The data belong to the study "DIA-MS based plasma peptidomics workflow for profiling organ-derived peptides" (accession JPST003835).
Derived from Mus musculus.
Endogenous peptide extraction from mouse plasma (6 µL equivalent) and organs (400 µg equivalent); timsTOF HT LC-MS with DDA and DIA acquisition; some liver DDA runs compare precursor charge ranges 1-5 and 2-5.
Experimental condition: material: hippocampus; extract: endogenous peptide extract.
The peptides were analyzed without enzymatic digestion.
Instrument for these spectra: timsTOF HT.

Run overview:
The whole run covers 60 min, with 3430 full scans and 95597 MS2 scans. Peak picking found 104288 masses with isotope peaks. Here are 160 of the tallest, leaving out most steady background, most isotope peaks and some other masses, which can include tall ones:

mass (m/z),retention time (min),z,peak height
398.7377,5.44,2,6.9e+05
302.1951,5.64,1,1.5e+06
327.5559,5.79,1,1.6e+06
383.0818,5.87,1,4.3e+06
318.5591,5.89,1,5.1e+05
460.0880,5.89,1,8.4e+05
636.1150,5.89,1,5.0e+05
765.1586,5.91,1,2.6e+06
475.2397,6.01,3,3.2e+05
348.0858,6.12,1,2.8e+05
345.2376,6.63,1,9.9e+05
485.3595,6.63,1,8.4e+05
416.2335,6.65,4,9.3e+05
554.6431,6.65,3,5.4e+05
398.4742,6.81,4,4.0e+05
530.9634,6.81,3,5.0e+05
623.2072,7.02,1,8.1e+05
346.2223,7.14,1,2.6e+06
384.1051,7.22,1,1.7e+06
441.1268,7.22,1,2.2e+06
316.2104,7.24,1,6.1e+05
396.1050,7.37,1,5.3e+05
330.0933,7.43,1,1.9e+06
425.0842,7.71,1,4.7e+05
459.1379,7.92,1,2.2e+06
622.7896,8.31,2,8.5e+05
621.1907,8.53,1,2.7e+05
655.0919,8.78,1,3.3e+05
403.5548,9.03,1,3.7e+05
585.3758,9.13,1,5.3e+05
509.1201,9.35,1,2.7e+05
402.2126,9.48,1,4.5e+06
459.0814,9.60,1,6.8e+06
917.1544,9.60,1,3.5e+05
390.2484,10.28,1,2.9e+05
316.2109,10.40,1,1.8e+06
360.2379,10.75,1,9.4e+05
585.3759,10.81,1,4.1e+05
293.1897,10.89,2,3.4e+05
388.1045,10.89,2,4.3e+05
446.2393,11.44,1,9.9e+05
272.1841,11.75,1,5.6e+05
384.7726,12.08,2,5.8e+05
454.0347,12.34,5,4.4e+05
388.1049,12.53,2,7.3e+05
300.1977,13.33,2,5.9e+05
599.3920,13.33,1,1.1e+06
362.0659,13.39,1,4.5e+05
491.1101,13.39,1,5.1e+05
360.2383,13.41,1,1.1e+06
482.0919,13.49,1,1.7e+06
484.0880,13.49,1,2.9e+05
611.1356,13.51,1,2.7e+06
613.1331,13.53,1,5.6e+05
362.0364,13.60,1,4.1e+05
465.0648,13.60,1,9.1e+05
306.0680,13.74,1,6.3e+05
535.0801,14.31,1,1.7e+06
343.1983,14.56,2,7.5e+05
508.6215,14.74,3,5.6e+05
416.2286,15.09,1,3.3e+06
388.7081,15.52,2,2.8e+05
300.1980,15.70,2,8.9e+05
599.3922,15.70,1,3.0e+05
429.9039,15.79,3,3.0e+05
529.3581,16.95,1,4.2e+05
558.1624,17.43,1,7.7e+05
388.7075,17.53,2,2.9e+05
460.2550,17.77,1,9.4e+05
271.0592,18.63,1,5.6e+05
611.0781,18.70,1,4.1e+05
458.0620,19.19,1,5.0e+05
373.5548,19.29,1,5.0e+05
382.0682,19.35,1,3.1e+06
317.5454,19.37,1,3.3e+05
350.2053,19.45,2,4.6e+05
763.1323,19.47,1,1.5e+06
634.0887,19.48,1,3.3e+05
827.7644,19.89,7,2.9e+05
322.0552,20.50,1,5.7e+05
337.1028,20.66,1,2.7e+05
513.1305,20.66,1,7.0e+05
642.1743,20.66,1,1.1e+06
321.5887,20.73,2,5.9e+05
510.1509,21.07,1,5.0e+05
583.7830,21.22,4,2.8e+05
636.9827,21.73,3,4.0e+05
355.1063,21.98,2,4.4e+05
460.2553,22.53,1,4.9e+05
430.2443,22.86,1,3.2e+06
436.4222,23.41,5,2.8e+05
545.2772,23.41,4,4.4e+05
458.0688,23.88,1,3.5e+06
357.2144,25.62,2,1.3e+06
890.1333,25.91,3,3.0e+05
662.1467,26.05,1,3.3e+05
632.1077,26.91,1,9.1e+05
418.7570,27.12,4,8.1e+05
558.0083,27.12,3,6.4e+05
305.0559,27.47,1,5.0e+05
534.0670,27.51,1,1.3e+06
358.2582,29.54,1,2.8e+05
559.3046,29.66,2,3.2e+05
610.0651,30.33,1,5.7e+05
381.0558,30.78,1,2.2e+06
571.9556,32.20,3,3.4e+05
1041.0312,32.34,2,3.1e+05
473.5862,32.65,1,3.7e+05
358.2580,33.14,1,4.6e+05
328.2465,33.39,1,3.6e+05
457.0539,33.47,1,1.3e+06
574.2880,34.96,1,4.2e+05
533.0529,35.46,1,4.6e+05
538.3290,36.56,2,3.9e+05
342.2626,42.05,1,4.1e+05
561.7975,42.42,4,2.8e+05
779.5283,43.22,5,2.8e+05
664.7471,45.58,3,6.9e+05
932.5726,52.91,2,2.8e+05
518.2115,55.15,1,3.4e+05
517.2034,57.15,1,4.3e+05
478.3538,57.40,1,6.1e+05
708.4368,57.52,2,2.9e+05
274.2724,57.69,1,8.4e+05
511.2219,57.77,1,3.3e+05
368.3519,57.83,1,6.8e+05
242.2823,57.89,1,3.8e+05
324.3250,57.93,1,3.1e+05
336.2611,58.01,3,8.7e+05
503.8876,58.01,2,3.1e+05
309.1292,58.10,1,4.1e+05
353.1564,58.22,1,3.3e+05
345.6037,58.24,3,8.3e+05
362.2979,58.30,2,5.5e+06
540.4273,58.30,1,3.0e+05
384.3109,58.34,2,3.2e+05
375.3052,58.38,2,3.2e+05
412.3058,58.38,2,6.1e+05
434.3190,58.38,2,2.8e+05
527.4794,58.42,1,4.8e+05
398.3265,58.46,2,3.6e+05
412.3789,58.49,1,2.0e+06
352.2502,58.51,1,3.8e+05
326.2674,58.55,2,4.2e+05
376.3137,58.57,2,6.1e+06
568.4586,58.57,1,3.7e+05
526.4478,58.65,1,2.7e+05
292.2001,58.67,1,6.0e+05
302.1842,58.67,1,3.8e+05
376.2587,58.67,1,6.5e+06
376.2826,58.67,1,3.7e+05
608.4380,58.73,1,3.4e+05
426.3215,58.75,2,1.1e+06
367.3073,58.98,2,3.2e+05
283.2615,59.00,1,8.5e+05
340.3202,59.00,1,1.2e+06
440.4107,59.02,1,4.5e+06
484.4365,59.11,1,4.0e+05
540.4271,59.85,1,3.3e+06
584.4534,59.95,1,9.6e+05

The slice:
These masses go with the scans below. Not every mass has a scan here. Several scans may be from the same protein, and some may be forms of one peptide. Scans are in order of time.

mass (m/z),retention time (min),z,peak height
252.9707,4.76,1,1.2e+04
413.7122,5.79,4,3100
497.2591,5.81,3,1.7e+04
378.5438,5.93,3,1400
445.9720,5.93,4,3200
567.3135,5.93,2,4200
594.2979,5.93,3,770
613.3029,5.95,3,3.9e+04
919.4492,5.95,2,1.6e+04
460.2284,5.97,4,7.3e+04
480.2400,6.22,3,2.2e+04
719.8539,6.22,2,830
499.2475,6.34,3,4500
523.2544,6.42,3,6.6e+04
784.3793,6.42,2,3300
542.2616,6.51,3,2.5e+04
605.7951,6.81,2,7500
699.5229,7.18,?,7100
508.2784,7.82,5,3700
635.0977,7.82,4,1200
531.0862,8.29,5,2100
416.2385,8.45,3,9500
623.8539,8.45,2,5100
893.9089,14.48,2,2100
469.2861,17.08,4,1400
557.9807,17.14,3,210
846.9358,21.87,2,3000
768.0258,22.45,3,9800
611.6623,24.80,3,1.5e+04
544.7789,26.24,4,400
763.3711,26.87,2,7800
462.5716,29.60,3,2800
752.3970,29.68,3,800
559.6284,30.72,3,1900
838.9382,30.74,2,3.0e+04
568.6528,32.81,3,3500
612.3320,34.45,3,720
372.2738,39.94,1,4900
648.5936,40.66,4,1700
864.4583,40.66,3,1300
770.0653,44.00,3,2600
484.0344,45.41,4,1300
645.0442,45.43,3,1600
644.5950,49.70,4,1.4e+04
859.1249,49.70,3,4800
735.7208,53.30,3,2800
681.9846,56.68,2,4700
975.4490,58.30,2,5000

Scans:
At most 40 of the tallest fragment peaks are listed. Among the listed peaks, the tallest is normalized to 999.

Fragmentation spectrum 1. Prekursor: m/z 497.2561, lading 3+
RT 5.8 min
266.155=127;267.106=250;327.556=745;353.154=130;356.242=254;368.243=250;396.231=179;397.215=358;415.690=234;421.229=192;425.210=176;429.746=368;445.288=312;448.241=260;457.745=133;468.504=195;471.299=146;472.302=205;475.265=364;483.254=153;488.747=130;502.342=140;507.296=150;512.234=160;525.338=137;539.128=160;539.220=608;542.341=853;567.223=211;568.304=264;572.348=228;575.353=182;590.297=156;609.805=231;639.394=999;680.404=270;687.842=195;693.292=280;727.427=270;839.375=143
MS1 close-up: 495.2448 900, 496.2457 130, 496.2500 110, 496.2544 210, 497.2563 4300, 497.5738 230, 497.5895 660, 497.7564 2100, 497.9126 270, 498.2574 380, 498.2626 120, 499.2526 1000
Annotation: y4 at 471.299, y5 at 542.341, y6 at 639.394, b4 at 353.154, b6 at 539.220, b8 at 693.292, b15++ at 687.842, int(ARK) at 356.242, int(PAAR) at 396.231
Interpretation: GTHGDAPGASPAARKP [0.90]

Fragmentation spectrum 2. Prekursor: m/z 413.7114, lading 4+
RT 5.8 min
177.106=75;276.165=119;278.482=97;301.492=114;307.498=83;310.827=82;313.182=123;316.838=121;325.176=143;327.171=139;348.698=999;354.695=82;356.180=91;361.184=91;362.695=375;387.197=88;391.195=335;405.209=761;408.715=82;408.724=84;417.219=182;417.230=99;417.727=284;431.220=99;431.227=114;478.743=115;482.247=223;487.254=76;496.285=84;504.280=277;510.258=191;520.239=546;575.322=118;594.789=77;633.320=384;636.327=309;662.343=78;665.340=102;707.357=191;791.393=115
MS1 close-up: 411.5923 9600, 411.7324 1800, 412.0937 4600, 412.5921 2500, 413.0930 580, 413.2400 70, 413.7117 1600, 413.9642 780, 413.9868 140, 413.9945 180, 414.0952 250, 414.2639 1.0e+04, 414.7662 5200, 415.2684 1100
Annotation: y3 at 405.209, y4 at 520.239, y5 at 633.320, y7 at 791.393, b7++ at 362.695, b8++ at 431.227, b10++ at 510.258, y3-H2O at 387.197, b3-NH3++ at 177.106, b4-NH3 at 482.247, b6-NH3 at 636.327, b7-NH3 at 707.357
Interpretation: RGREPGAHSALDTRE [0.90]

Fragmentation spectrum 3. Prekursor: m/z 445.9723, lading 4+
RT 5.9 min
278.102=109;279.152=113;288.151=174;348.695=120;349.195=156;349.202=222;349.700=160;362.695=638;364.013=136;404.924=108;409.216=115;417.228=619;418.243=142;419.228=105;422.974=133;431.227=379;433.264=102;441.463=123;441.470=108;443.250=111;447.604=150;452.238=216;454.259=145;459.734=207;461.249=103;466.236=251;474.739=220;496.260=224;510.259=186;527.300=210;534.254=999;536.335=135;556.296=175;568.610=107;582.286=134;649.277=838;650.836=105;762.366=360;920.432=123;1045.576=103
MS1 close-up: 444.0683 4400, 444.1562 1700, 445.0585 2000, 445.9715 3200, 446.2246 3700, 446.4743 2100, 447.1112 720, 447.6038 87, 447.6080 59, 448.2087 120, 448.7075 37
Compared with scan 2, the neutral mass is about 129.04 Da heavier. The peaks in common include that scan's b7++, b8++ and b10++. Moved by the same mass: that scan's y3 to 534.254 (y4 here), y4 to 649.277 (y5 here), y5 to 762.366 (y6 here), y7 to 920.432 (y8 here).
Annotation: y4 at 534.254, y5 at 649.277, y6 at 762.366, y8 at 920.432, b7++ at 362.695, b8++ at 431.227, b9++ at 474.739, b10++ at 510.259, b9-NH3++ at 466.236, precursor-H2O++++ at 441.470, int(HSAL) at 409.216
Interpretation: RGREPGAHSALDTREE [0.90]

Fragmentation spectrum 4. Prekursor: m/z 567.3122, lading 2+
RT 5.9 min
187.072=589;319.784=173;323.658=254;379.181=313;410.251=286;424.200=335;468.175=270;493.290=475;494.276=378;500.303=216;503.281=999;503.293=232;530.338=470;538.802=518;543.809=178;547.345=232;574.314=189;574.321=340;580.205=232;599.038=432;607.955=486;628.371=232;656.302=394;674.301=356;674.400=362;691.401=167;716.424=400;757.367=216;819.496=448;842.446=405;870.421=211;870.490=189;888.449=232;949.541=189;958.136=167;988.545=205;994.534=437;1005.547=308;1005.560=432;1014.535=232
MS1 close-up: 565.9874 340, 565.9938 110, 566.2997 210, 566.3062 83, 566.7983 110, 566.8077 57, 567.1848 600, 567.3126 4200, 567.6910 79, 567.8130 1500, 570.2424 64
Annotation: y5 at 547.345, y8 at 819.496, y8++ at 410.251, y10 at 1005.560, y10++ at 503.281, y11++ at 538.802, b10 at 888.449, y10-H2O++ at 494.276, b8-H2O at 656.302, b9-H2O++ at 379.181
Interpretation: GAGESGKSTIVK [0.99]

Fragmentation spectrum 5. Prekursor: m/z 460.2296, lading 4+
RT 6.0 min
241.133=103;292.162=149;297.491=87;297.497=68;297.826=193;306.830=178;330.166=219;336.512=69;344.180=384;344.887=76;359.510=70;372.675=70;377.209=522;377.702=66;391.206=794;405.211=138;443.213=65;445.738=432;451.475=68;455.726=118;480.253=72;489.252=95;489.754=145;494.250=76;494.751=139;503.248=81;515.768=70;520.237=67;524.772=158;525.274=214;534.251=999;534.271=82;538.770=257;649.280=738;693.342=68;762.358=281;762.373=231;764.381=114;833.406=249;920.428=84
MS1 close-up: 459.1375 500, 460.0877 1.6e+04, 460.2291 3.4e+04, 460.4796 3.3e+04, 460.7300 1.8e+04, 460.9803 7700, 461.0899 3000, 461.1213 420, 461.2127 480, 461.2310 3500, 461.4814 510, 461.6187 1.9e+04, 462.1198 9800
Against scan 3, this peptide measures about 57.03 Da heavier. The peaks in common include that scan's y4, y5, y6 and y8. Shifted by that mass, divided by the ion's charge: that scan's b7++ to 391.206 (b8++ here), b9++ to 503.248 (b10++ here), b10++ to 538.770 (b11++ here).
Annotation: y4 at 534.251, y5 at 649.280, y6 at 762.358, y7 at 833.406, y8 at 920.428, b8++ at 391.206, b9+++ at 306.830, b10++ at 503.248, b11++ at 538.770, b11+++ at 359.510, y6-H2O++ at 372.675, y9-H2O++ at 520.237, b7-NH3 at 693.342, b8-NH3 at 764.381, b10-H2O++ at 494.250, precursor-H2O++++ at 455.726, int(LDT) at 330.166
Interpretation: GRGREPGAHSALDTREE [0.90]

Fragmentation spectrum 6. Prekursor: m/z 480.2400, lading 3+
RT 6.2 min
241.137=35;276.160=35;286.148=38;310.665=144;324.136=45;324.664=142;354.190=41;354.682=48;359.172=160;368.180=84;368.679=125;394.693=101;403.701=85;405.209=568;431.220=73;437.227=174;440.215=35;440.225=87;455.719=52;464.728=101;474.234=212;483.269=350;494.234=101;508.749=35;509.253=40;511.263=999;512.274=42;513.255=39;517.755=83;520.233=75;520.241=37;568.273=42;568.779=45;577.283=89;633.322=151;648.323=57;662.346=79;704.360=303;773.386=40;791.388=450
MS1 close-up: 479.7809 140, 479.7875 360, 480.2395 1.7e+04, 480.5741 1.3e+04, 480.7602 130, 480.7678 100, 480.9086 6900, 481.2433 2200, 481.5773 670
Against scan 2, this peptide measures about 213.12 Da lighter. Shared peaks include that scan's y3, y4, y5 and y7. Shifted by that mass, divided by the ion's charge: that scan's b8++ to 324.664 (b6++ here), b10++ to 403.701 (b8++ here).
Annotation: y3 at 405.209, y4 at 520.233, y5 at 633.322, y6 at 704.360, y7 at 791.388, y8++ at 464.728, y11++ at 577.283, b2 at 286.148, b4 at 440.225, b5 at 511.263, b6 at 648.323, b6++ at 324.664, b7++ at 368.180, b8++ at 403.701, b10++ at 517.755, b11++ at 568.273, y7-H2O at 773.386, y8-H2O++ at 455.719, y10-NH3++ at 520.241, b5-NH3 at 494.234, b7-H2O++ at 359.172, b8-H2O++ at 394.693, b10-H2O++ at 508.749, a5 at 483.269, precursor-H2O+++ at 474.234, b10-H2O++ M+1 at 509.253, b11++ M+1 at 568.779
Interpretation: REPGAHSALDTRE [0.99]

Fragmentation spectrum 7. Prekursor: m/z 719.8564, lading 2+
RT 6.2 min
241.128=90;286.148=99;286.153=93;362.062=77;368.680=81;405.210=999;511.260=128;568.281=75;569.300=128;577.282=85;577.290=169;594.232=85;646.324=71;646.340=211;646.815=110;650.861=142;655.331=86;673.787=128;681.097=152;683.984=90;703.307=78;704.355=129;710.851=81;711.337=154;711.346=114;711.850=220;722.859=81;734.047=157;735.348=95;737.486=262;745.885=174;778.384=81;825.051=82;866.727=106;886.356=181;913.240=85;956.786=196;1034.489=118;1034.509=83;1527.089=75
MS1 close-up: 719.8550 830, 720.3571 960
Same neutral mass as scan 6, at another charge and at about the same time. The peaks in common include that scan's b2, b5, b11++, y3, y6 and y11++.
Annotation: y3 at 405.210, y6 at 704.355, y11++ at 577.282, b2 at 286.153, b5 at 511.260, b7 at 735.348, b10 at 1034.509, b11++ at 568.281, b12++ at 646.324, precursor-H2O++ at 710.851, precursor-NH3++ at 711.346
Interpretation: REPGAHSALDTRE [0.99]

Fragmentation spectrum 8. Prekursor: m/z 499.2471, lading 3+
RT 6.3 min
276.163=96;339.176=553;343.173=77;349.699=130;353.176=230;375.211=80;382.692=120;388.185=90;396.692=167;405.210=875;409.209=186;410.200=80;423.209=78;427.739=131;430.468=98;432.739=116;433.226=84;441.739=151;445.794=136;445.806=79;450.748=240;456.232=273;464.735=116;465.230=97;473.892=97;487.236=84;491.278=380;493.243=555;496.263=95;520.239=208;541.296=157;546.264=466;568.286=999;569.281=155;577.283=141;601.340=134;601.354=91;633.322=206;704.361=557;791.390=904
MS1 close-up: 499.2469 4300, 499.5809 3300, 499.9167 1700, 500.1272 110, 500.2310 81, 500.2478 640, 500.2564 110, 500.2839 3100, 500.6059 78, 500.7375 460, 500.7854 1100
Relative to scan 7, the neutral mass is about 57.02 Da heavier. Recurring here: scan 7's y3, y6 and y11++. Moved by the same mass: scan 7's b2 to 343.173 (b3 here), b5 to 568.286 (b6 here).
Annotation: y3 at 405.210, y4 at 520.239, y5 at 633.322, y6 at 704.361, y7 at 791.390, y8++ at 464.735, y11++ at 577.283, b3 at 343.173, b6 at 568.286, b7++ at 353.176, b8++ at 396.692, b11++ at 546.264, y3-NH3 at 388.185, b9-H2O++ at 423.209, precursor-H2O+++ at 493.243
Interpretation: GREPGAHSALDTRE [0.99]

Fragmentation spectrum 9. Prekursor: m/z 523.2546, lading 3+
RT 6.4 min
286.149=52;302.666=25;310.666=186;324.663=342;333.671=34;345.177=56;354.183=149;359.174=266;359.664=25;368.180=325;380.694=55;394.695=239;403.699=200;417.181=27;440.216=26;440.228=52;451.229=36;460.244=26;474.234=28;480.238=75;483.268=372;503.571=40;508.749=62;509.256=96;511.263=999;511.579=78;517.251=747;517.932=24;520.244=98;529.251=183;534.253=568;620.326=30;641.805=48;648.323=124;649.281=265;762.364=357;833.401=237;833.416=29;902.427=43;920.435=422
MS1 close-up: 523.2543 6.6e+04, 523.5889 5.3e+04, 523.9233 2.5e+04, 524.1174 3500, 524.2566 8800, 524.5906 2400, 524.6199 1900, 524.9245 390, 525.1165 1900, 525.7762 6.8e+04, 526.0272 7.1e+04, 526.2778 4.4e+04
Compared with scan 7, the neutral mass is about 129.04 Da heavier. The peaks in common include scan 7's b2 and b5. Shifted by that mass, divided by the ion's charge: that scan's y3 to 534.253 (y4 here), y6 to 833.401 (y7 here), y11++ to 641.805 (y12++ here).
Annotation: y4 at 534.253, y5 at 649.281, y6 at 762.364, y7 at 833.401, y8 at 920.435, y9++ at 529.251, y12++ at 641.805, b2 at 286.149, b4 at 440.228, b5 at 511.263, b6 at 648.323, b6++ at 324.663, b7++ at 368.180, b8++ at 403.699, b9++ at 460.244, y8-H2O at 902.427, y9-H2O++ at 520.244, b7-H2O++ at 359.174, b7-NH3++ at 359.664, b8-H2O++ at 394.695, b10-H2O++ at 508.749, a5 at 483.268, a6 at 620.326, precursor-H2O+++ at 517.251
Interpretation: REPGAHSALDTREE [0.99]

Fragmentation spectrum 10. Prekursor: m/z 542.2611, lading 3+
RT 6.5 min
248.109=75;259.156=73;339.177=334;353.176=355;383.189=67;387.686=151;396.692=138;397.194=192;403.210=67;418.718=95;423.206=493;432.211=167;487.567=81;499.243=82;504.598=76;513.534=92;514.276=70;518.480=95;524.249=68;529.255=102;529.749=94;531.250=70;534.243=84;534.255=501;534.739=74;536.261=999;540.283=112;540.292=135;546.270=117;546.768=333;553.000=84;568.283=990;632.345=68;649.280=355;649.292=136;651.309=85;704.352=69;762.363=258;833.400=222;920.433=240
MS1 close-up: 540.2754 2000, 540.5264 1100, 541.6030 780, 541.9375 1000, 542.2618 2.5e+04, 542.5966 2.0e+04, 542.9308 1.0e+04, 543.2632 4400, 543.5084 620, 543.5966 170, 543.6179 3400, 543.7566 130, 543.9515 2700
Relative to scan 9, this peptide measures about 57.02 Da heavier. Recurring here: scan 9's y4, y5, y6, y7, y8 and y9++. Moved by the same mass, divided by the ion's charge: that scan's b5 to 568.283 (b6 here), b6++ to 353.176 (b7++ here), b7++ to 396.692 (b8++ here), b8++ to 432.211 (b9++ here).
Annotation: y4 at 534.255, y5 at 649.280, y6 at 762.363, y7 at 833.400, y8 at 920.433, y9++ at 529.255, b6 at 568.283, b7++ at 353.176, b8++ at 396.692, b9++ at 432.211, b11++ at 546.270, b4-NH3 at 423.206, b8-H2O++ at 387.686, a6 at 540.292, precursor-H2O+++ at 536.261
Interpretation: GREPGAHSALDTREE [0.90]

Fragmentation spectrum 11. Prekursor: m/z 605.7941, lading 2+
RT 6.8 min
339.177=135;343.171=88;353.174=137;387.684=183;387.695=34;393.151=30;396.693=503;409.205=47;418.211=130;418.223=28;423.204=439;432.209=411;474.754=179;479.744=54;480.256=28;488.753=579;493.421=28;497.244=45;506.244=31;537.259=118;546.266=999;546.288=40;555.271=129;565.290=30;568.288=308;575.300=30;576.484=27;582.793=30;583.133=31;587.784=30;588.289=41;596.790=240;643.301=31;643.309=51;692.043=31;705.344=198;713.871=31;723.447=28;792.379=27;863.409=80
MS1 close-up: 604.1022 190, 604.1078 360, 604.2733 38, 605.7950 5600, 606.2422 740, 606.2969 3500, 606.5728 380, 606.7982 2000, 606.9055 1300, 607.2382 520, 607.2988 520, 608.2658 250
Relative to scan 8, this peptide measures about 285.15 Da lighter. Shared peaks include that scan's b3, b6, b7++, b8++ and b11++. Shifted by that mass: that scan's y7 to 506.244 (y5 here).
Annotation: y5 at 506.244, y6 at 643.301, b3 at 343.171, b5 at 497.244, b6 at 568.288, b7 at 705.344, b7++ at 353.174, b8 at 792.379, b8++ at 396.693, b9 at 863.409, b9++ at 432.209, b10++ at 488.753, b11++ at 546.266, b4-NH3 at 423.204, b8-H2O++ at 387.684, b10-H2O++ at 479.744, b11-H2O++ at 537.259, precursor-H2O++ at 596.790
Interpretation: GREPGAHSALDT [0.99]

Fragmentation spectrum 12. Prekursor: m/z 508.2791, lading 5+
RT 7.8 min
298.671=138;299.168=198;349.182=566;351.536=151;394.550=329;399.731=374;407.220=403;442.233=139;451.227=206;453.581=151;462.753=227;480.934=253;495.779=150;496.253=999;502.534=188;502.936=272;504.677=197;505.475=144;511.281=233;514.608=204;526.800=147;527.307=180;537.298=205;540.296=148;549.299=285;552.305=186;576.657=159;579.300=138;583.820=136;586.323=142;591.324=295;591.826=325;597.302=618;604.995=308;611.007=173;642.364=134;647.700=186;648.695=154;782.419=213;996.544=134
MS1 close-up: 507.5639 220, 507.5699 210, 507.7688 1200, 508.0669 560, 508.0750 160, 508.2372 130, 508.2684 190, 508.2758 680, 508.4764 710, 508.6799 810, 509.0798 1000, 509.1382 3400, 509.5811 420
Annotation: y3 at 349.182, y4 at 496.253, y5 at 597.302, y7 at 782.419, y8++ at 442.233, y9 at 996.544, y10++ at 549.299, b5++ at 298.671, b8++ at 462.753, b9++ at 526.800, b9+++ at 351.536, b10++ at 591.324, b10+++ at 394.550, b12+++ at 480.934, b13+++ at 514.608, b14+++ at 552.305, b16+++ at 604.995, b17+++ at 647.700, y10-H2O++ at 540.296, b5-NH3 at 579.300, precursor-H2O^5 at 504.677, b9++ M+1 at 527.307, b10++ M+1 at 591.826
Interpretation: RARPDAEKKEMKTITGKTFSSR [0.99]

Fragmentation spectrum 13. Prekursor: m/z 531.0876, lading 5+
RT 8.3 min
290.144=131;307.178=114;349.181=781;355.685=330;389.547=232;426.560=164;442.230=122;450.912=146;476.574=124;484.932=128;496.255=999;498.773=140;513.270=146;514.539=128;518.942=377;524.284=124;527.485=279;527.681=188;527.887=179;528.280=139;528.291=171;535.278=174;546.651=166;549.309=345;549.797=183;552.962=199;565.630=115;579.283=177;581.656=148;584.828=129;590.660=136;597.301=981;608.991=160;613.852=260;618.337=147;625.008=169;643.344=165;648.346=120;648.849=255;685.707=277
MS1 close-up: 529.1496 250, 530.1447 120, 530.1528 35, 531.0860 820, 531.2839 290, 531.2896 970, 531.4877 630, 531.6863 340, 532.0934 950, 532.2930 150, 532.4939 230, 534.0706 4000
Compared with scan 12, the neutral mass is about 114.04 Da heavier. Recurring here: that scan's y3, y4, y5, y8++ and y10++. Moved by the same mass, divided by the ion's charge: scan 12's b5++ to 355.685 (b6++ here), b9+++ to 389.547 (b10+++ here), b10++ to 648.346 (b11++ here), b12+++ to 518.942 (b13+++ here), b17+++ to 685.707 (b18+++ here).
Annotation: y3 at 349.181, y4 at 496.255, y5 at 597.301, y8++ at 442.230, y9++ at 498.773, y10++ at 549.309, b6++ at 355.685, b10+++ at 389.547, b11++ at 648.346, b13+++ at 518.942, b18+++ at 685.707, y5-H2O at 579.283, y5-H2O++ at 290.144, precursor-H2O^5 at 527.485, precursor-NH3^5 at 527.681
Interpretation: NRARPDAEKKEMKTITGKTFSSR [0.90]

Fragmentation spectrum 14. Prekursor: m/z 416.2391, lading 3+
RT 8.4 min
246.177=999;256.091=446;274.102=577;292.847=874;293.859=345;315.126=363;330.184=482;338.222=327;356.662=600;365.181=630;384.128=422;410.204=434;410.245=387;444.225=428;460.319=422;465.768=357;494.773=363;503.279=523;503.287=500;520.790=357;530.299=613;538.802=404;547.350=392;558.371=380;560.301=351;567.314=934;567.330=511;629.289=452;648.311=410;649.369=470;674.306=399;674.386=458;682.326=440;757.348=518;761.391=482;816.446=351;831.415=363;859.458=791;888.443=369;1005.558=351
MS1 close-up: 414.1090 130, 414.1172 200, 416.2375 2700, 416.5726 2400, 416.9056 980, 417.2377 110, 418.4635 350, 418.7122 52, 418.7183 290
Compared with scan 4, the neutral mass is about 113.09 Da heavier. Recurring here: that scan's y5, y8++, y10, y10++ and y11++.
Annotation: y2 at 246.177, y4 at 460.319, y5 at 547.350, y6++ at 338.222, y8++ at 410.245, y10 at 1005.558, y10++ at 503.279, y11++ at 538.802, y12++ at 567.314, b10 at 888.443, y9-H2O++ at 465.768, y10-NH3++ at 494.773, b5-H2O at 410.204, int(GES-H2O) at 256.091, int(GES) at 274.102
Interpretation: LGAGESGKSTIVK [0.99]

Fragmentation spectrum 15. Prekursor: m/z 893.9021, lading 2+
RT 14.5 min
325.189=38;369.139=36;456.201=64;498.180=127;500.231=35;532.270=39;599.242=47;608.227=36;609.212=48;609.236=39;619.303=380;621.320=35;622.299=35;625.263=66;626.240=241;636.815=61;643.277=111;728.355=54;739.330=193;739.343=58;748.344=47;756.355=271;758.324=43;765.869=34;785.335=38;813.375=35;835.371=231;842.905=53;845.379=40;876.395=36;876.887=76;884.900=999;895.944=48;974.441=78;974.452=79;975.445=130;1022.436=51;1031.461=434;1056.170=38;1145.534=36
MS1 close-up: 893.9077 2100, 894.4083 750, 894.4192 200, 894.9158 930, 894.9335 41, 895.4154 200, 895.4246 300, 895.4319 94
Annotation: y4 at 532.270, y5 at 619.303, y6 at 748.344, y8 at 974.441, y9 at 1031.461, y11++ at 636.815, b5 at 643.277, b6 at 756.355, b7 at 813.375, b14++ at 835.371, b3-NH3 at 369.139, b4-NH3 at 498.180, b5-H2O at 625.263, b5-NH3 at 626.240, b6-NH3 at 739.330, b9-NH3 at 1022.436, a6 at 728.355, precursor-H2O++ at 884.900, int(EEQL) at 500.231
Interpretation: QQEEQLGPEESREEV [0.90]

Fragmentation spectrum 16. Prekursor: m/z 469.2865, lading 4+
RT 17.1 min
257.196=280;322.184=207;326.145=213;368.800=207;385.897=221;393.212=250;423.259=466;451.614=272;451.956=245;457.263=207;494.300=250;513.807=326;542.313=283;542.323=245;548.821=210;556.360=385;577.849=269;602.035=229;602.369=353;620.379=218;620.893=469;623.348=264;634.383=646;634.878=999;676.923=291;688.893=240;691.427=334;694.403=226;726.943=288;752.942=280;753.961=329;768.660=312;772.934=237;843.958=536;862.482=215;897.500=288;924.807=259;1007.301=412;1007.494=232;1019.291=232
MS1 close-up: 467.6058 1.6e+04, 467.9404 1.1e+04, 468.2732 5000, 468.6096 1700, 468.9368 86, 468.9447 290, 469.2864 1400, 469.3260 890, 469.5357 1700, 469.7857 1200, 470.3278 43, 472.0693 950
Annotation: y3 at 423.259, y4 at 494.300, y12++ at 688.893, y13++ at 752.942, b12++ at 634.383
Interpretation: AGIKKKGERADLIAYLK [0.90]

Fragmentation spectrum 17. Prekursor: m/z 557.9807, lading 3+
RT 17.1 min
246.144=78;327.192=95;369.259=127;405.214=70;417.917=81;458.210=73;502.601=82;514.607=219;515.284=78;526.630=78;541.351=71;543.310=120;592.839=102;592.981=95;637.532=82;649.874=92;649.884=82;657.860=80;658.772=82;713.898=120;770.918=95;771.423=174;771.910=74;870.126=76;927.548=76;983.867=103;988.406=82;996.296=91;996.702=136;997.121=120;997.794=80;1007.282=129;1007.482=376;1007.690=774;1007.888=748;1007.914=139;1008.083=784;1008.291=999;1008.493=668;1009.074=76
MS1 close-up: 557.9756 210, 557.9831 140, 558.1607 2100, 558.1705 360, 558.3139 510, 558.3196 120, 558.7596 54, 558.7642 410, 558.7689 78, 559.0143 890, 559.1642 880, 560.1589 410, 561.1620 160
Annotation: y2 at 246.144, b3 at 369.259, b5 at 541.351, b10++ at 592.839, b12++ at 713.898, b13++ at 770.918, b13++ M+1 at 771.423
Interpretation: RVLTAEEKKELENL [0.90]

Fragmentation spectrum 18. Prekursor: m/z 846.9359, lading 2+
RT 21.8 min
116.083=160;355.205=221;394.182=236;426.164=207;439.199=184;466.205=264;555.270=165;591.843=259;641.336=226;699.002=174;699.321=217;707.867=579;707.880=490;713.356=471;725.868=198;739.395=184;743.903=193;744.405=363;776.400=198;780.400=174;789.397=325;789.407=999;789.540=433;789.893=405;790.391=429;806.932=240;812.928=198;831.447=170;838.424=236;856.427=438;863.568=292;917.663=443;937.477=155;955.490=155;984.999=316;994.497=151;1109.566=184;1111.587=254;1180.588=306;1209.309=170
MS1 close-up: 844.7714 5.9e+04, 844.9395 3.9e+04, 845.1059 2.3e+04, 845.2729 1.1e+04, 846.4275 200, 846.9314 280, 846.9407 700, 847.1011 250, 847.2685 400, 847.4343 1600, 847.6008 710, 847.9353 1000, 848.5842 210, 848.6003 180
Annotation: y3 at 426.164, y11 at 1109.566, y12 at 1180.588, y15++ at 713.356, b8 at 641.336, b11 at 856.427, b12 at 955.490, b16++ at 707.867, b17++ at 789.407, b12-H2O at 937.477, b17-H2O++ at 780.400, precursor-NH3++ at 838.424, int(KM(ox)Y) at 439.199
Interpretation: APVSTGAGGGTVLAKM(ox)YP [0.99]

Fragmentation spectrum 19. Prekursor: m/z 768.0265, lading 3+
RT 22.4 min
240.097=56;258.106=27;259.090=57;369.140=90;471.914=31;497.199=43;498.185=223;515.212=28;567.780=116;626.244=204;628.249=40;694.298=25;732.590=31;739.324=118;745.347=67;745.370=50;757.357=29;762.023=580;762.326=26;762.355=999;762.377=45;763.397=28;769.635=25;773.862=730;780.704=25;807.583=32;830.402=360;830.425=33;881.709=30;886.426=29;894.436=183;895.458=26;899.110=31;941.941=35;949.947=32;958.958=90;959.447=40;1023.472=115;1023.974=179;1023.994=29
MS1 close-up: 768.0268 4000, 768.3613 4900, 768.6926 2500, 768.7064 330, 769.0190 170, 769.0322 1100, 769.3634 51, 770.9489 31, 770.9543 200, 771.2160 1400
Annotation: y6 at 762.377, y9++ at 567.780, y12++ at 745.347, y13++ at 773.862, y14++ at 830.402, y15++ at 894.436, y16++ at 958.958, y17++ at 1023.472, b4 at 515.212, y16-H2O++ at 949.947, b2-NH3 at 240.097, b3-NH3 at 369.140, b4-H2O at 497.199, b4-NH3 at 498.185, b5-NH3 at 626.244, b6-NH3 at 739.324, b13-NH3++ at 762.326, precursor-H2O+++ at 762.023, precursor-NH3+++ at 762.355, int(QE) at 258.106, int(EE) at 259.090, y17++ M+1 at 1023.974
Interpretation: QQEEQLGPEESREEVRFPD [0.90]

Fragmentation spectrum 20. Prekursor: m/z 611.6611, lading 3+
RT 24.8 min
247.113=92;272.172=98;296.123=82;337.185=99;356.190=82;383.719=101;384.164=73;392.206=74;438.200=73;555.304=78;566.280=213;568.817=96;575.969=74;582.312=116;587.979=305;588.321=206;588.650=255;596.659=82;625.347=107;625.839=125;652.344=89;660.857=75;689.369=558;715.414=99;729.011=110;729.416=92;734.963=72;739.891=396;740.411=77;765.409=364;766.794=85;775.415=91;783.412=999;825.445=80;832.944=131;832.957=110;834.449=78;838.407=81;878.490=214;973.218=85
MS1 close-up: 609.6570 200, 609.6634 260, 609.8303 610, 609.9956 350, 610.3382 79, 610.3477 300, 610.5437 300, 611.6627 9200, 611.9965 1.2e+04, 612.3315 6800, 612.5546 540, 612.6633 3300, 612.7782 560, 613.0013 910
Annotation: y2 at 272.172, y4 at 566.280, y6 at 765.409, y7 at 878.490, y12++ at 625.347, y13++ at 660.857, y14++ at 689.369, y15++ at 739.891, y16++ at 783.412, y17++ at 832.944, y18+++ at 587.979, y11-NH3++ at 588.321, y13-NH3++ at 652.344, b4-H2O at 337.185, b11-H2O at 838.407, b15-NH3++ at 625.839
Interpretation: APVSTGAGGGTVLAKMYPR [0.99]

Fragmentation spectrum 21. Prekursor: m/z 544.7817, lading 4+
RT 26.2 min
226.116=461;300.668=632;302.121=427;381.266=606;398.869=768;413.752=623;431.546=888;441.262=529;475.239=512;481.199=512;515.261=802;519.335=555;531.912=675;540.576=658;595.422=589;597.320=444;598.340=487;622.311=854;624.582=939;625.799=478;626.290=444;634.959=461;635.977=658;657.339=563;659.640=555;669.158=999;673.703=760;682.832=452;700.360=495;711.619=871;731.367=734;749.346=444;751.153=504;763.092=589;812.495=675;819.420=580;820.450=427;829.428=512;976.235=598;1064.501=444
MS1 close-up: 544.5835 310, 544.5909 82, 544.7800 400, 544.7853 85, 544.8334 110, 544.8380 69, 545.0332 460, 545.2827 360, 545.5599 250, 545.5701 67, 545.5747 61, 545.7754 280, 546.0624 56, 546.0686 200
Annotation: y5 at 598.340, y8++ at 475.239, y9 at 1064.501, y10++ at 625.799, b7 at 700.360
Interpretation: ASQDGKLIIWDSYTTNKVH [0.90]

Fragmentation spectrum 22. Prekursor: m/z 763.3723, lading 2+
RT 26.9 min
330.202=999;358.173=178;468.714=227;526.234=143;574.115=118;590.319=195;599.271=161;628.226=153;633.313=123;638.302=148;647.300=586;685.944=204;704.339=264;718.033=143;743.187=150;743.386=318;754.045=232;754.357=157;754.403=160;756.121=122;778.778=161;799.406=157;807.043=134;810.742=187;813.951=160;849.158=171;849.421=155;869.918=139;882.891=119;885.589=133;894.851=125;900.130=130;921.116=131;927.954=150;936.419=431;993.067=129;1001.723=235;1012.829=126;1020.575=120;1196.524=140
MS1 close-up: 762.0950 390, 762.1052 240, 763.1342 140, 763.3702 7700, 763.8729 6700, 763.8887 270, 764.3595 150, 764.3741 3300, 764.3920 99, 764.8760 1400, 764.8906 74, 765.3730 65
Annotation: y3 at 330.202, y5 at 590.319, b7 at 936.419, b7++ at 468.714, b10++ at 647.300, precursor-H2O++ at 754.357
Interpretation: FPDRQYEPYPIT [0.90]

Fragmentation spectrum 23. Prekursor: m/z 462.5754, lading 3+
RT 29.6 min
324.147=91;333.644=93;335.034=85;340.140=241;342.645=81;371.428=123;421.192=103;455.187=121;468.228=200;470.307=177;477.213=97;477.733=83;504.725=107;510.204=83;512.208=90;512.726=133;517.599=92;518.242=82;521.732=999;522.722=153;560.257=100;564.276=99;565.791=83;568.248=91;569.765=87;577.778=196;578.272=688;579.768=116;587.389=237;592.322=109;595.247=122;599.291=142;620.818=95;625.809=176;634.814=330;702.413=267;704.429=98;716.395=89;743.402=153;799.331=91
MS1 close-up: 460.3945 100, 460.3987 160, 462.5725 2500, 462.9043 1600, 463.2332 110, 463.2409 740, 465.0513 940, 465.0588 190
Annotation: y5 at 587.389, y6 at 702.413, y10++ at 592.322, b3 at 340.140, b6++ at 342.645, b7 at 799.331, b9++ at 521.732, b10++ at 578.272, b11++ at 634.814, b6-H2O++ at 333.644, b9-H2O++ at 512.726, b10-NH3++ at 569.765, b11-H2O++ at 625.809, int(HW) at 324.147, int(MHW) at 455.187, int(SRLL) at 470.307, int(MHWG) at 512.208
Interpretation: AMHWGTDSRLLV [0.99]

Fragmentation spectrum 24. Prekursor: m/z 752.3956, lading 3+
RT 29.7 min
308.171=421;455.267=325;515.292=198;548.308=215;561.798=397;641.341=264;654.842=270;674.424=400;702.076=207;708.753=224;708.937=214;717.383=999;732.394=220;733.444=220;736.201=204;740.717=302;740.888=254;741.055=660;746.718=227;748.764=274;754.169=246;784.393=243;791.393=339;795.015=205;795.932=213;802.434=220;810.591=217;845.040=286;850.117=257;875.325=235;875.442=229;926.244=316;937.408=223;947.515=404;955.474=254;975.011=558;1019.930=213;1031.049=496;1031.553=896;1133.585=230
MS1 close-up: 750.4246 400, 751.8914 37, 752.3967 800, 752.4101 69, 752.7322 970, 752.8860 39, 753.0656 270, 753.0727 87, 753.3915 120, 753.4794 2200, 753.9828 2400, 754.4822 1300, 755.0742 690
Annotation: y6 at 674.424, y9 at 947.515, y10 at 1133.585, y18++ at 1031.049, b3 at 308.171, b10++ at 561.798, b11++ at 654.842, b14++ at 791.393, precursor-NH3+++ at 746.718, y18++ M+1 at 1031.553
Interpretation: GHLAKIYAMHWGTDSRLLVS [0.90]

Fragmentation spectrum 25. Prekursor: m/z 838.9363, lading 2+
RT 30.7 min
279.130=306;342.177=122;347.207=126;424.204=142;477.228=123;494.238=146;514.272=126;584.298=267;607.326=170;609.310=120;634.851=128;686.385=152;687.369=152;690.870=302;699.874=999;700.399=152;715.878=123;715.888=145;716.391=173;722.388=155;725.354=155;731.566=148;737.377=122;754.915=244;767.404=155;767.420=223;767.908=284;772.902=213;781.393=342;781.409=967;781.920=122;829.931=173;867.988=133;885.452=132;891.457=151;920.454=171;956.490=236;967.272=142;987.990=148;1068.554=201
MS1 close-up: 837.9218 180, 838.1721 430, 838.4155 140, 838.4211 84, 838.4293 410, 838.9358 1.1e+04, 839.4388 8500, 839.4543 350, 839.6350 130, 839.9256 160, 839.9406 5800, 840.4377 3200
Annotation: y2 at 279.130, y5 at 609.310, y6 at 722.388, b7 at 584.298, b13 at 1068.554, b16++ at 699.874, b17++ at 781.409, b16-H2O++ at 690.870, b17-NH3++ at 772.902, precursor-H2O++ at 829.931, int(AKMY) at 494.238
Interpretation: APVSTGAGGGTVLAKMYP [0.90]

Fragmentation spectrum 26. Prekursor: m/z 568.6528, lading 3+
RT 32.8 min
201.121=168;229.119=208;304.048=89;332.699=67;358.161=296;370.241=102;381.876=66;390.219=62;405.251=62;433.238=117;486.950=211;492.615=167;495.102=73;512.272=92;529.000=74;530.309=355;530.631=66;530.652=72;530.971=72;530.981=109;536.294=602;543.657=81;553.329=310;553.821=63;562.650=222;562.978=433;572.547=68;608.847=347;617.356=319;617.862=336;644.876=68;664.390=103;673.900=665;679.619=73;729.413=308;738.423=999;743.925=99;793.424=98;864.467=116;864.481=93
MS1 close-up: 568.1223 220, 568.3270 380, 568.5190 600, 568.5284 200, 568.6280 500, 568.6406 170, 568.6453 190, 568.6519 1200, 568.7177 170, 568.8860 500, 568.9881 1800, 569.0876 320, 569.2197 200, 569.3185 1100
Annotation: y4 at 536.294, y5 at 664.390, y5++ at 332.699, y6 at 793.424, y7 at 864.467, y9++ at 553.329, y10++ at 617.356, y11++ at 673.900, y12++ at 738.423, y12+++ at 492.615, y13+++ at 530.309, b2 at 229.119, b3 at 358.161, y10-NH3++ at 608.847, y12-H2O++ at 729.413, b9-NH3++ at 512.272, a2 at 201.121, precursor-H2O+++ at 562.650, precursor-NH3+++ at 562.978, y10++ M+1 at 617.862
Interpretation: DLELQKIAEKFSQR-(amid) [0.99]

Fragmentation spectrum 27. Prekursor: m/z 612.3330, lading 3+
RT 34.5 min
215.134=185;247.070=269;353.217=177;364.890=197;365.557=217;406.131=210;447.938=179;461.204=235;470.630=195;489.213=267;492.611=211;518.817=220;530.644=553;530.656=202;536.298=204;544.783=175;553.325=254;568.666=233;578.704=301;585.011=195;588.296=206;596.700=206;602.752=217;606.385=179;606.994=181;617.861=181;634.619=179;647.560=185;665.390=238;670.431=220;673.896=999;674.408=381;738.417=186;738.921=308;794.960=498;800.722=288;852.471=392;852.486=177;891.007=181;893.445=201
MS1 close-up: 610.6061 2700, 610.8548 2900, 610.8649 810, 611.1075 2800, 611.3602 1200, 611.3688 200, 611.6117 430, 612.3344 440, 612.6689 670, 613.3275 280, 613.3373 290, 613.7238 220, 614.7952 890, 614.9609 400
Against scan 26, this peptide measures about 131.04 Da heavier. Shared peaks include scan 26's y9++, y11++, y12++ and y12+++.
Annotation: y9++ at 553.325, y11++ at 673.896, y12++ at 738.417, y12+++ at 492.611, y13++ at 794.960, y14++ at 852.471, y12++ M+1 at 738.921
Interpretation: MDLELQKIAEKFSQR-(amid) [0.90]

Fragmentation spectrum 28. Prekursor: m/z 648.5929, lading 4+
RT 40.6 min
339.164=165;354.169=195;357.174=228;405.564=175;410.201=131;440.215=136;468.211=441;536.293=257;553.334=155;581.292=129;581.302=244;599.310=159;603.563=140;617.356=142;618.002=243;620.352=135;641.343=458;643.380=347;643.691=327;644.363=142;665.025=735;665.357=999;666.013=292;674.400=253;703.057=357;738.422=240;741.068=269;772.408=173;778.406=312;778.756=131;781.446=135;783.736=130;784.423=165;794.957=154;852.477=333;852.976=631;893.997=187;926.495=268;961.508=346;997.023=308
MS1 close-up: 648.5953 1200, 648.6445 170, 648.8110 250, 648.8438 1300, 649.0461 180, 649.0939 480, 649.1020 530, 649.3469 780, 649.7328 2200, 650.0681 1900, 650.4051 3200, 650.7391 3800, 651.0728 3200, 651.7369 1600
Compared with scan 27, the neutral mass is about 756.37 Da heavier. Shared peaks include scan 27's y9++, y12++, y13++ and y14++.
Annotation: y4 at 536.293, y9++ at 553.334, y10++ at 617.356, y12++ at 738.422, y13++ at 794.957, y14++ at 852.477, y16++ at 961.508, y16+++ at 641.343, y17++ at 997.023, y17+++ at 665.025, y20+++ at 783.736, b5 at 599.310, b3-H2O at 354.169, b4-H2O at 468.211, b5-H2O at 581.292, int(LEN-H2O) at 339.164, int(LEN) at 357.174, y17+++ M+1 at 665.357, y14++ M+1 at 852.976
Interpretation: ELENLAAM(ox)DLELQKIAEKFSQR-(amid) [0.90]

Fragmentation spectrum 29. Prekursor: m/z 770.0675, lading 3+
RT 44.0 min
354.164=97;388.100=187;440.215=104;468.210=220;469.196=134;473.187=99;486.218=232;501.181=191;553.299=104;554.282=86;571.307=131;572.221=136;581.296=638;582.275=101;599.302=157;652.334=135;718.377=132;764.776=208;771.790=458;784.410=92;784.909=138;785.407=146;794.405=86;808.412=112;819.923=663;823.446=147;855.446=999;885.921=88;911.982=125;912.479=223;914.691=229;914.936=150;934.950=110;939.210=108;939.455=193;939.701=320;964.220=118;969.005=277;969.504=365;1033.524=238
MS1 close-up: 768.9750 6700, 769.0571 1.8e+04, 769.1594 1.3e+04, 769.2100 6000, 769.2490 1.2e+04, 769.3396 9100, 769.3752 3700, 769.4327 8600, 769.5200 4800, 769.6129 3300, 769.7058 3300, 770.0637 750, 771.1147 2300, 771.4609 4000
Against scan 28, this peptide measures about 283.16 Da lighter. Recurring here: scan 28's b5. Moved by the same mass, divided by the ion's charge: that scan's y16++ to 819.923 (y14++ here), y17++ to 855.446 (y15++ here).
Annotation: y5 at 581.296, y13++ at 784.410, y14++ at 819.923, y15++ at 855.446, y16++ at 911.982, y17++ at 969.005, y18++ at 1033.524, b4 at 486.218, b5 at 599.302, y15-CH4SO++ at 823.446, b3-H2O at 354.164, b4-H2O at 468.210, b4-NH3 at 469.196, b5-NH3 at 582.275, b6-H2O at 652.334, a5 at 571.307, y13++ M+1 at 784.909, y13++ M+2 at 785.407, y16++ M+1 at 912.479, y17++ M+1 at 969.504
Interpretation: ELENLAAM(ox)DLELQKIAEKFS [0.90]

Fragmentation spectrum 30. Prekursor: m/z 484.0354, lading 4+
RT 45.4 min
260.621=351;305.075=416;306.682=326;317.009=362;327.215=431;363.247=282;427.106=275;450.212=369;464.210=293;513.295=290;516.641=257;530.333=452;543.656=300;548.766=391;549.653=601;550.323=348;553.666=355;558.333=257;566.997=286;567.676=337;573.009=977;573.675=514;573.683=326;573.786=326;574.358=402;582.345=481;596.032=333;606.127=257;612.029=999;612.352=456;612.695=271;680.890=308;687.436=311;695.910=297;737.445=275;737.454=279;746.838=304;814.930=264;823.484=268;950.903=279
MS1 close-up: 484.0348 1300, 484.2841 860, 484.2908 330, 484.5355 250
Annotation: y6 at 574.358, y7 at 687.436, y16+++ at 612.029, b3 at 327.215, b5 at 612.352, b5++ at 306.682, b9++ at 550.323, b15+++ at 582.345, int(ARVW) at 513.295
Interpretation: VARVWSLMRFLIKGSVA [0.90]

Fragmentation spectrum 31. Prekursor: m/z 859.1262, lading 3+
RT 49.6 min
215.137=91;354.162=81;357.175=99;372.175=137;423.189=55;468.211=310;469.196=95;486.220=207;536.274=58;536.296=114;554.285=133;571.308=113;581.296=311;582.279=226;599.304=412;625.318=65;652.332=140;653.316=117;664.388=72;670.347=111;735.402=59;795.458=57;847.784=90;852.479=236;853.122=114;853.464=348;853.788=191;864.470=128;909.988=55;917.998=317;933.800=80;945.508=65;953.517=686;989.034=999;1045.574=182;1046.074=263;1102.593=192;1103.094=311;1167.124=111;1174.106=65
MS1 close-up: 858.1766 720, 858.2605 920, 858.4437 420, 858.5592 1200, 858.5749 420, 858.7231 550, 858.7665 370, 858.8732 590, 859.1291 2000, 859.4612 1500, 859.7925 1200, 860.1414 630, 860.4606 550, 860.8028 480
Compared with scan 28, the neutral mass is about 15.99 Da lighter. Shared peaks include that scan's b5, y4 and y14++. Shifted by that mass, divided by the ion's charge: that scan's y16++ to 953.517, y17++ to 989.034.
Annotation: y4 at 536.296, y5 at 664.388, y7 at 864.470, y14++ at 852.479, y15++ at 917.998, y16++ at 953.517, y17++ at 989.034, y18++ at 1045.574, y19++ at 1102.593, y19+++ at 735.402, y20++ at 1167.124, b3 at 372.175, b4 at 486.220, b5 at 599.304, b6 at 670.347, b3-H2O at 354.162, b4-H2O at 468.211, b4-NH3 at 469.196, b5-H2O at 581.296, b5-NH3 at 582.279, b6-H2O at 652.332, b6-NH3 at 653.316, a2 at 215.137, a5 at 571.308, precursor-H2O+++ at 853.122, int(LEN) at 357.175, y18++ M+1 at 1046.074, y19++ M+1 at 1103.094
Interpretation: ELENLAAMDLELQKIAEKFSQR-(amid) [0.90]

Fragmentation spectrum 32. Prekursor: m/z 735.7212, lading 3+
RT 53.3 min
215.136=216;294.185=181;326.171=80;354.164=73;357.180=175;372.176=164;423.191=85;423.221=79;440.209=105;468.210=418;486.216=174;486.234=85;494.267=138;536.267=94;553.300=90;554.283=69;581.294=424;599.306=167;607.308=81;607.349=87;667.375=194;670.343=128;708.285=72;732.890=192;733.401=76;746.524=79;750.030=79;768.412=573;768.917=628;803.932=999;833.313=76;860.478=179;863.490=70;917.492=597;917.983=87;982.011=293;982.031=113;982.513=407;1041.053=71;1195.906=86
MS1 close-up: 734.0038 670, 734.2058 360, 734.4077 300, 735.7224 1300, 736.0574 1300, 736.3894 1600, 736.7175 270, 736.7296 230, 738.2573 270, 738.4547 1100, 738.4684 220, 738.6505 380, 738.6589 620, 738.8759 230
Compared with scan 29, this peptide measures about 103.04 Da lighter. Recurring here: scan 29's b4 and b5. Shifted by that mass, divided by the ion's charge: scan 29's y13++ to 732.890 (y12++ here), y14++ to 768.412 (y13++ here), y15++ to 803.932 (y14++ here), y16++ to 860.478 (y15++ here), y17++ to 917.492 (y16++ here).
Annotation: y2 at 294.185, y3 at 423.221, y4 at 494.267, y5 at 607.349, y7 at 863.490, y11++ at 667.375, y12++ at 732.890, y13++ at 768.412, y14++ at 803.932, y15++ at 860.478, y16++ at 917.492, y17++ at 982.011, b3 at 372.176, b4 at 486.216, b5 at 599.306, b6 at 670.343, b3-H2O at 354.164, b4-H2O at 468.210, b5-H2O at 581.294, a2 at 215.136, int(LEN) at 357.180, y13++ M+1 at 768.917, y17++ M+1 at 982.513
Interpretation: ELENLAAMDLELQKIAEKF [0.99]

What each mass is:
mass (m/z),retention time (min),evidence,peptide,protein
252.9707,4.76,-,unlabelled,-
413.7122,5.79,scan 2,RGREPGAHSALDTRE,Chgb
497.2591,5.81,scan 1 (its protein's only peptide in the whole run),GTHGDAPGASPAARKP,Sorl1 (rests on one peptide)
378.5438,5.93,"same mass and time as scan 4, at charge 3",GAGESGKSTIVK,Gnas (or a close relative)
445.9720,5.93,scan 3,RGREPGAHSALDTREE,Chgb
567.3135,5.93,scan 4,GAGESGKSTIVK,Gnas (or a close relative)
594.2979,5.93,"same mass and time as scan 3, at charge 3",RGREPGAHSALDTREE,Chgb
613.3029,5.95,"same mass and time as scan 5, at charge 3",GRGREPGAHSALDTREE,Chgb
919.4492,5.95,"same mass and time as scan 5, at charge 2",GRGREPGAHSALDTREE,Chgb
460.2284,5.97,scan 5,GRGREPGAHSALDTREE,Chgb
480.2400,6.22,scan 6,REPGAHSALDTRE,Chgb
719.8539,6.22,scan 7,REPGAHSALDTRE,Chgb
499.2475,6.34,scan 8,GREPGAHSALDTRE,Chgb
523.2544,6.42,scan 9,REPGAHSALDTREE,Chgb
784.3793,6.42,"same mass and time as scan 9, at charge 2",REPGAHSALDTREE,Chgb
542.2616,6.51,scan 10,GREPGAHSALDTREE,Chgb
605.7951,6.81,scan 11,GREPGAHSALDT,Chgb
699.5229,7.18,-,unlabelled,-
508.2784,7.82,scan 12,RARPDAEKKEMKTITGKTFSSR,Arpc2
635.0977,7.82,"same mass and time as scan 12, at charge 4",RARPDAEKKEMKTITGKTFSSR,Arpc2
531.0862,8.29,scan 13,NRARPDAEKKEMKTITGKTFSSR,Arpc2
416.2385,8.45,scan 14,LGAGESGKSTIVK,Gnas (or a close relative)
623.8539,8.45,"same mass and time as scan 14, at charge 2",LGAGESGKSTIVK,Gnas (or a close relative)
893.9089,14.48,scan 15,QQEEQLGPEESREEV,Chgb
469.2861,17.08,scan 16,AGIKKKGERADLIAYLK,Cycs
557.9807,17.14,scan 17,RVLTAEEKKELENL,Chgb
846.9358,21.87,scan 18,APVSTGAGGGTVLAKM(ox)YP,Grp
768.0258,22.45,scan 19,QQEEQLGPEESREEVRFPD,Chgb
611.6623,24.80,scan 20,APVSTGAGGGTVLAKMYPR,Grp
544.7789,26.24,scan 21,ASQDGKLIIWDSYTTNKVH,Gnb1 (or a close relative)
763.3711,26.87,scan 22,FPDRQYEPYPIT,Chgb
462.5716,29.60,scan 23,AMHWGTDSRLLV,Gnb1 (or a close relative)
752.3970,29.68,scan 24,GHLAKIYAMHWGTDSRLLVS,Gnb1 (or a close relative)
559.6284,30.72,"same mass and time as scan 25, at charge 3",APVSTGAGGGTVLAKMYP,Grp
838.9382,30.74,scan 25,APVSTGAGGGTVLAKMYP,Grp
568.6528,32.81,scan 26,DLELQKIAEKFSQR-(amid),Chgb
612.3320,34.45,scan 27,MDLELQKIAEKFSQR-(amid),Chgb
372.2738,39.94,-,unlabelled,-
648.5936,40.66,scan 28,ELENLAAM(ox)DLELQKIAEKFSQR-(amid),Chgb
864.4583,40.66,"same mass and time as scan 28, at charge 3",ELENLAAM(ox)DLELQKIAEKFSQR-(amid),Chgb
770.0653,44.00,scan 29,ELENLAAM(ox)DLELQKIAEKFS,Chgb
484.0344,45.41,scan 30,VARVWSLMRFLIKGSVA,Micos13
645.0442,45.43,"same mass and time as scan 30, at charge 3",VARVWSLMRFLIKGSVA,Micos13
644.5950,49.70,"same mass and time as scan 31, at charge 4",ELENLAAMDLELQKIAEKFSQR-(amid),Chgb
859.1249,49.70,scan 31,ELENLAAMDLELQKIAEKFSQR-(amid),Chgb
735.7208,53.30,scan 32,ELENLAAMDLELQKIAEKF,Chgb
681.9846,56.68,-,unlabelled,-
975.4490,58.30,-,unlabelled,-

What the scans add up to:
- Scans 2, 3, 5, 6, 7, 8, 9, 10, 11, 15, 17, 19, 22, 26, 27, 28, 29, 31 and 32: 17 peptides of Secretogranin-1 (Chgb, P16014). These scans cover residues 419-435, 483-510 and 646-676 of its 677 residues.
- Scans 4 and 14: 2 peptides of Guanine nucleotide-binding protein G(s) subunit alpha isoforms XLas (Gnas, Q6R0H7). These scans cover residues 785-797 of its 1133 residues. Each could also come from a close relative.
- Scans 12 and 13: 2 peptides of Actin-related protein 2/3 complex subunit 2 (Arpc2, Q9CVB6). These scans cover residues 278-300 of its 300 residues.
- Scans 18, 20 and 25: 2 peptides of Gastrin-releasing peptide (Grp, Q8R1I2). These scans cover residues 24-42 of its 146 residues.
- Scans 21, 23 and 24: 3 peptides of Guanine nucleotide-binding protein G(I)/G(S)/G(T) subunit beta-1 (Gnb1, P62874). These scans cover residues 53-91 of its 340 residues. Each could also come from a close relative.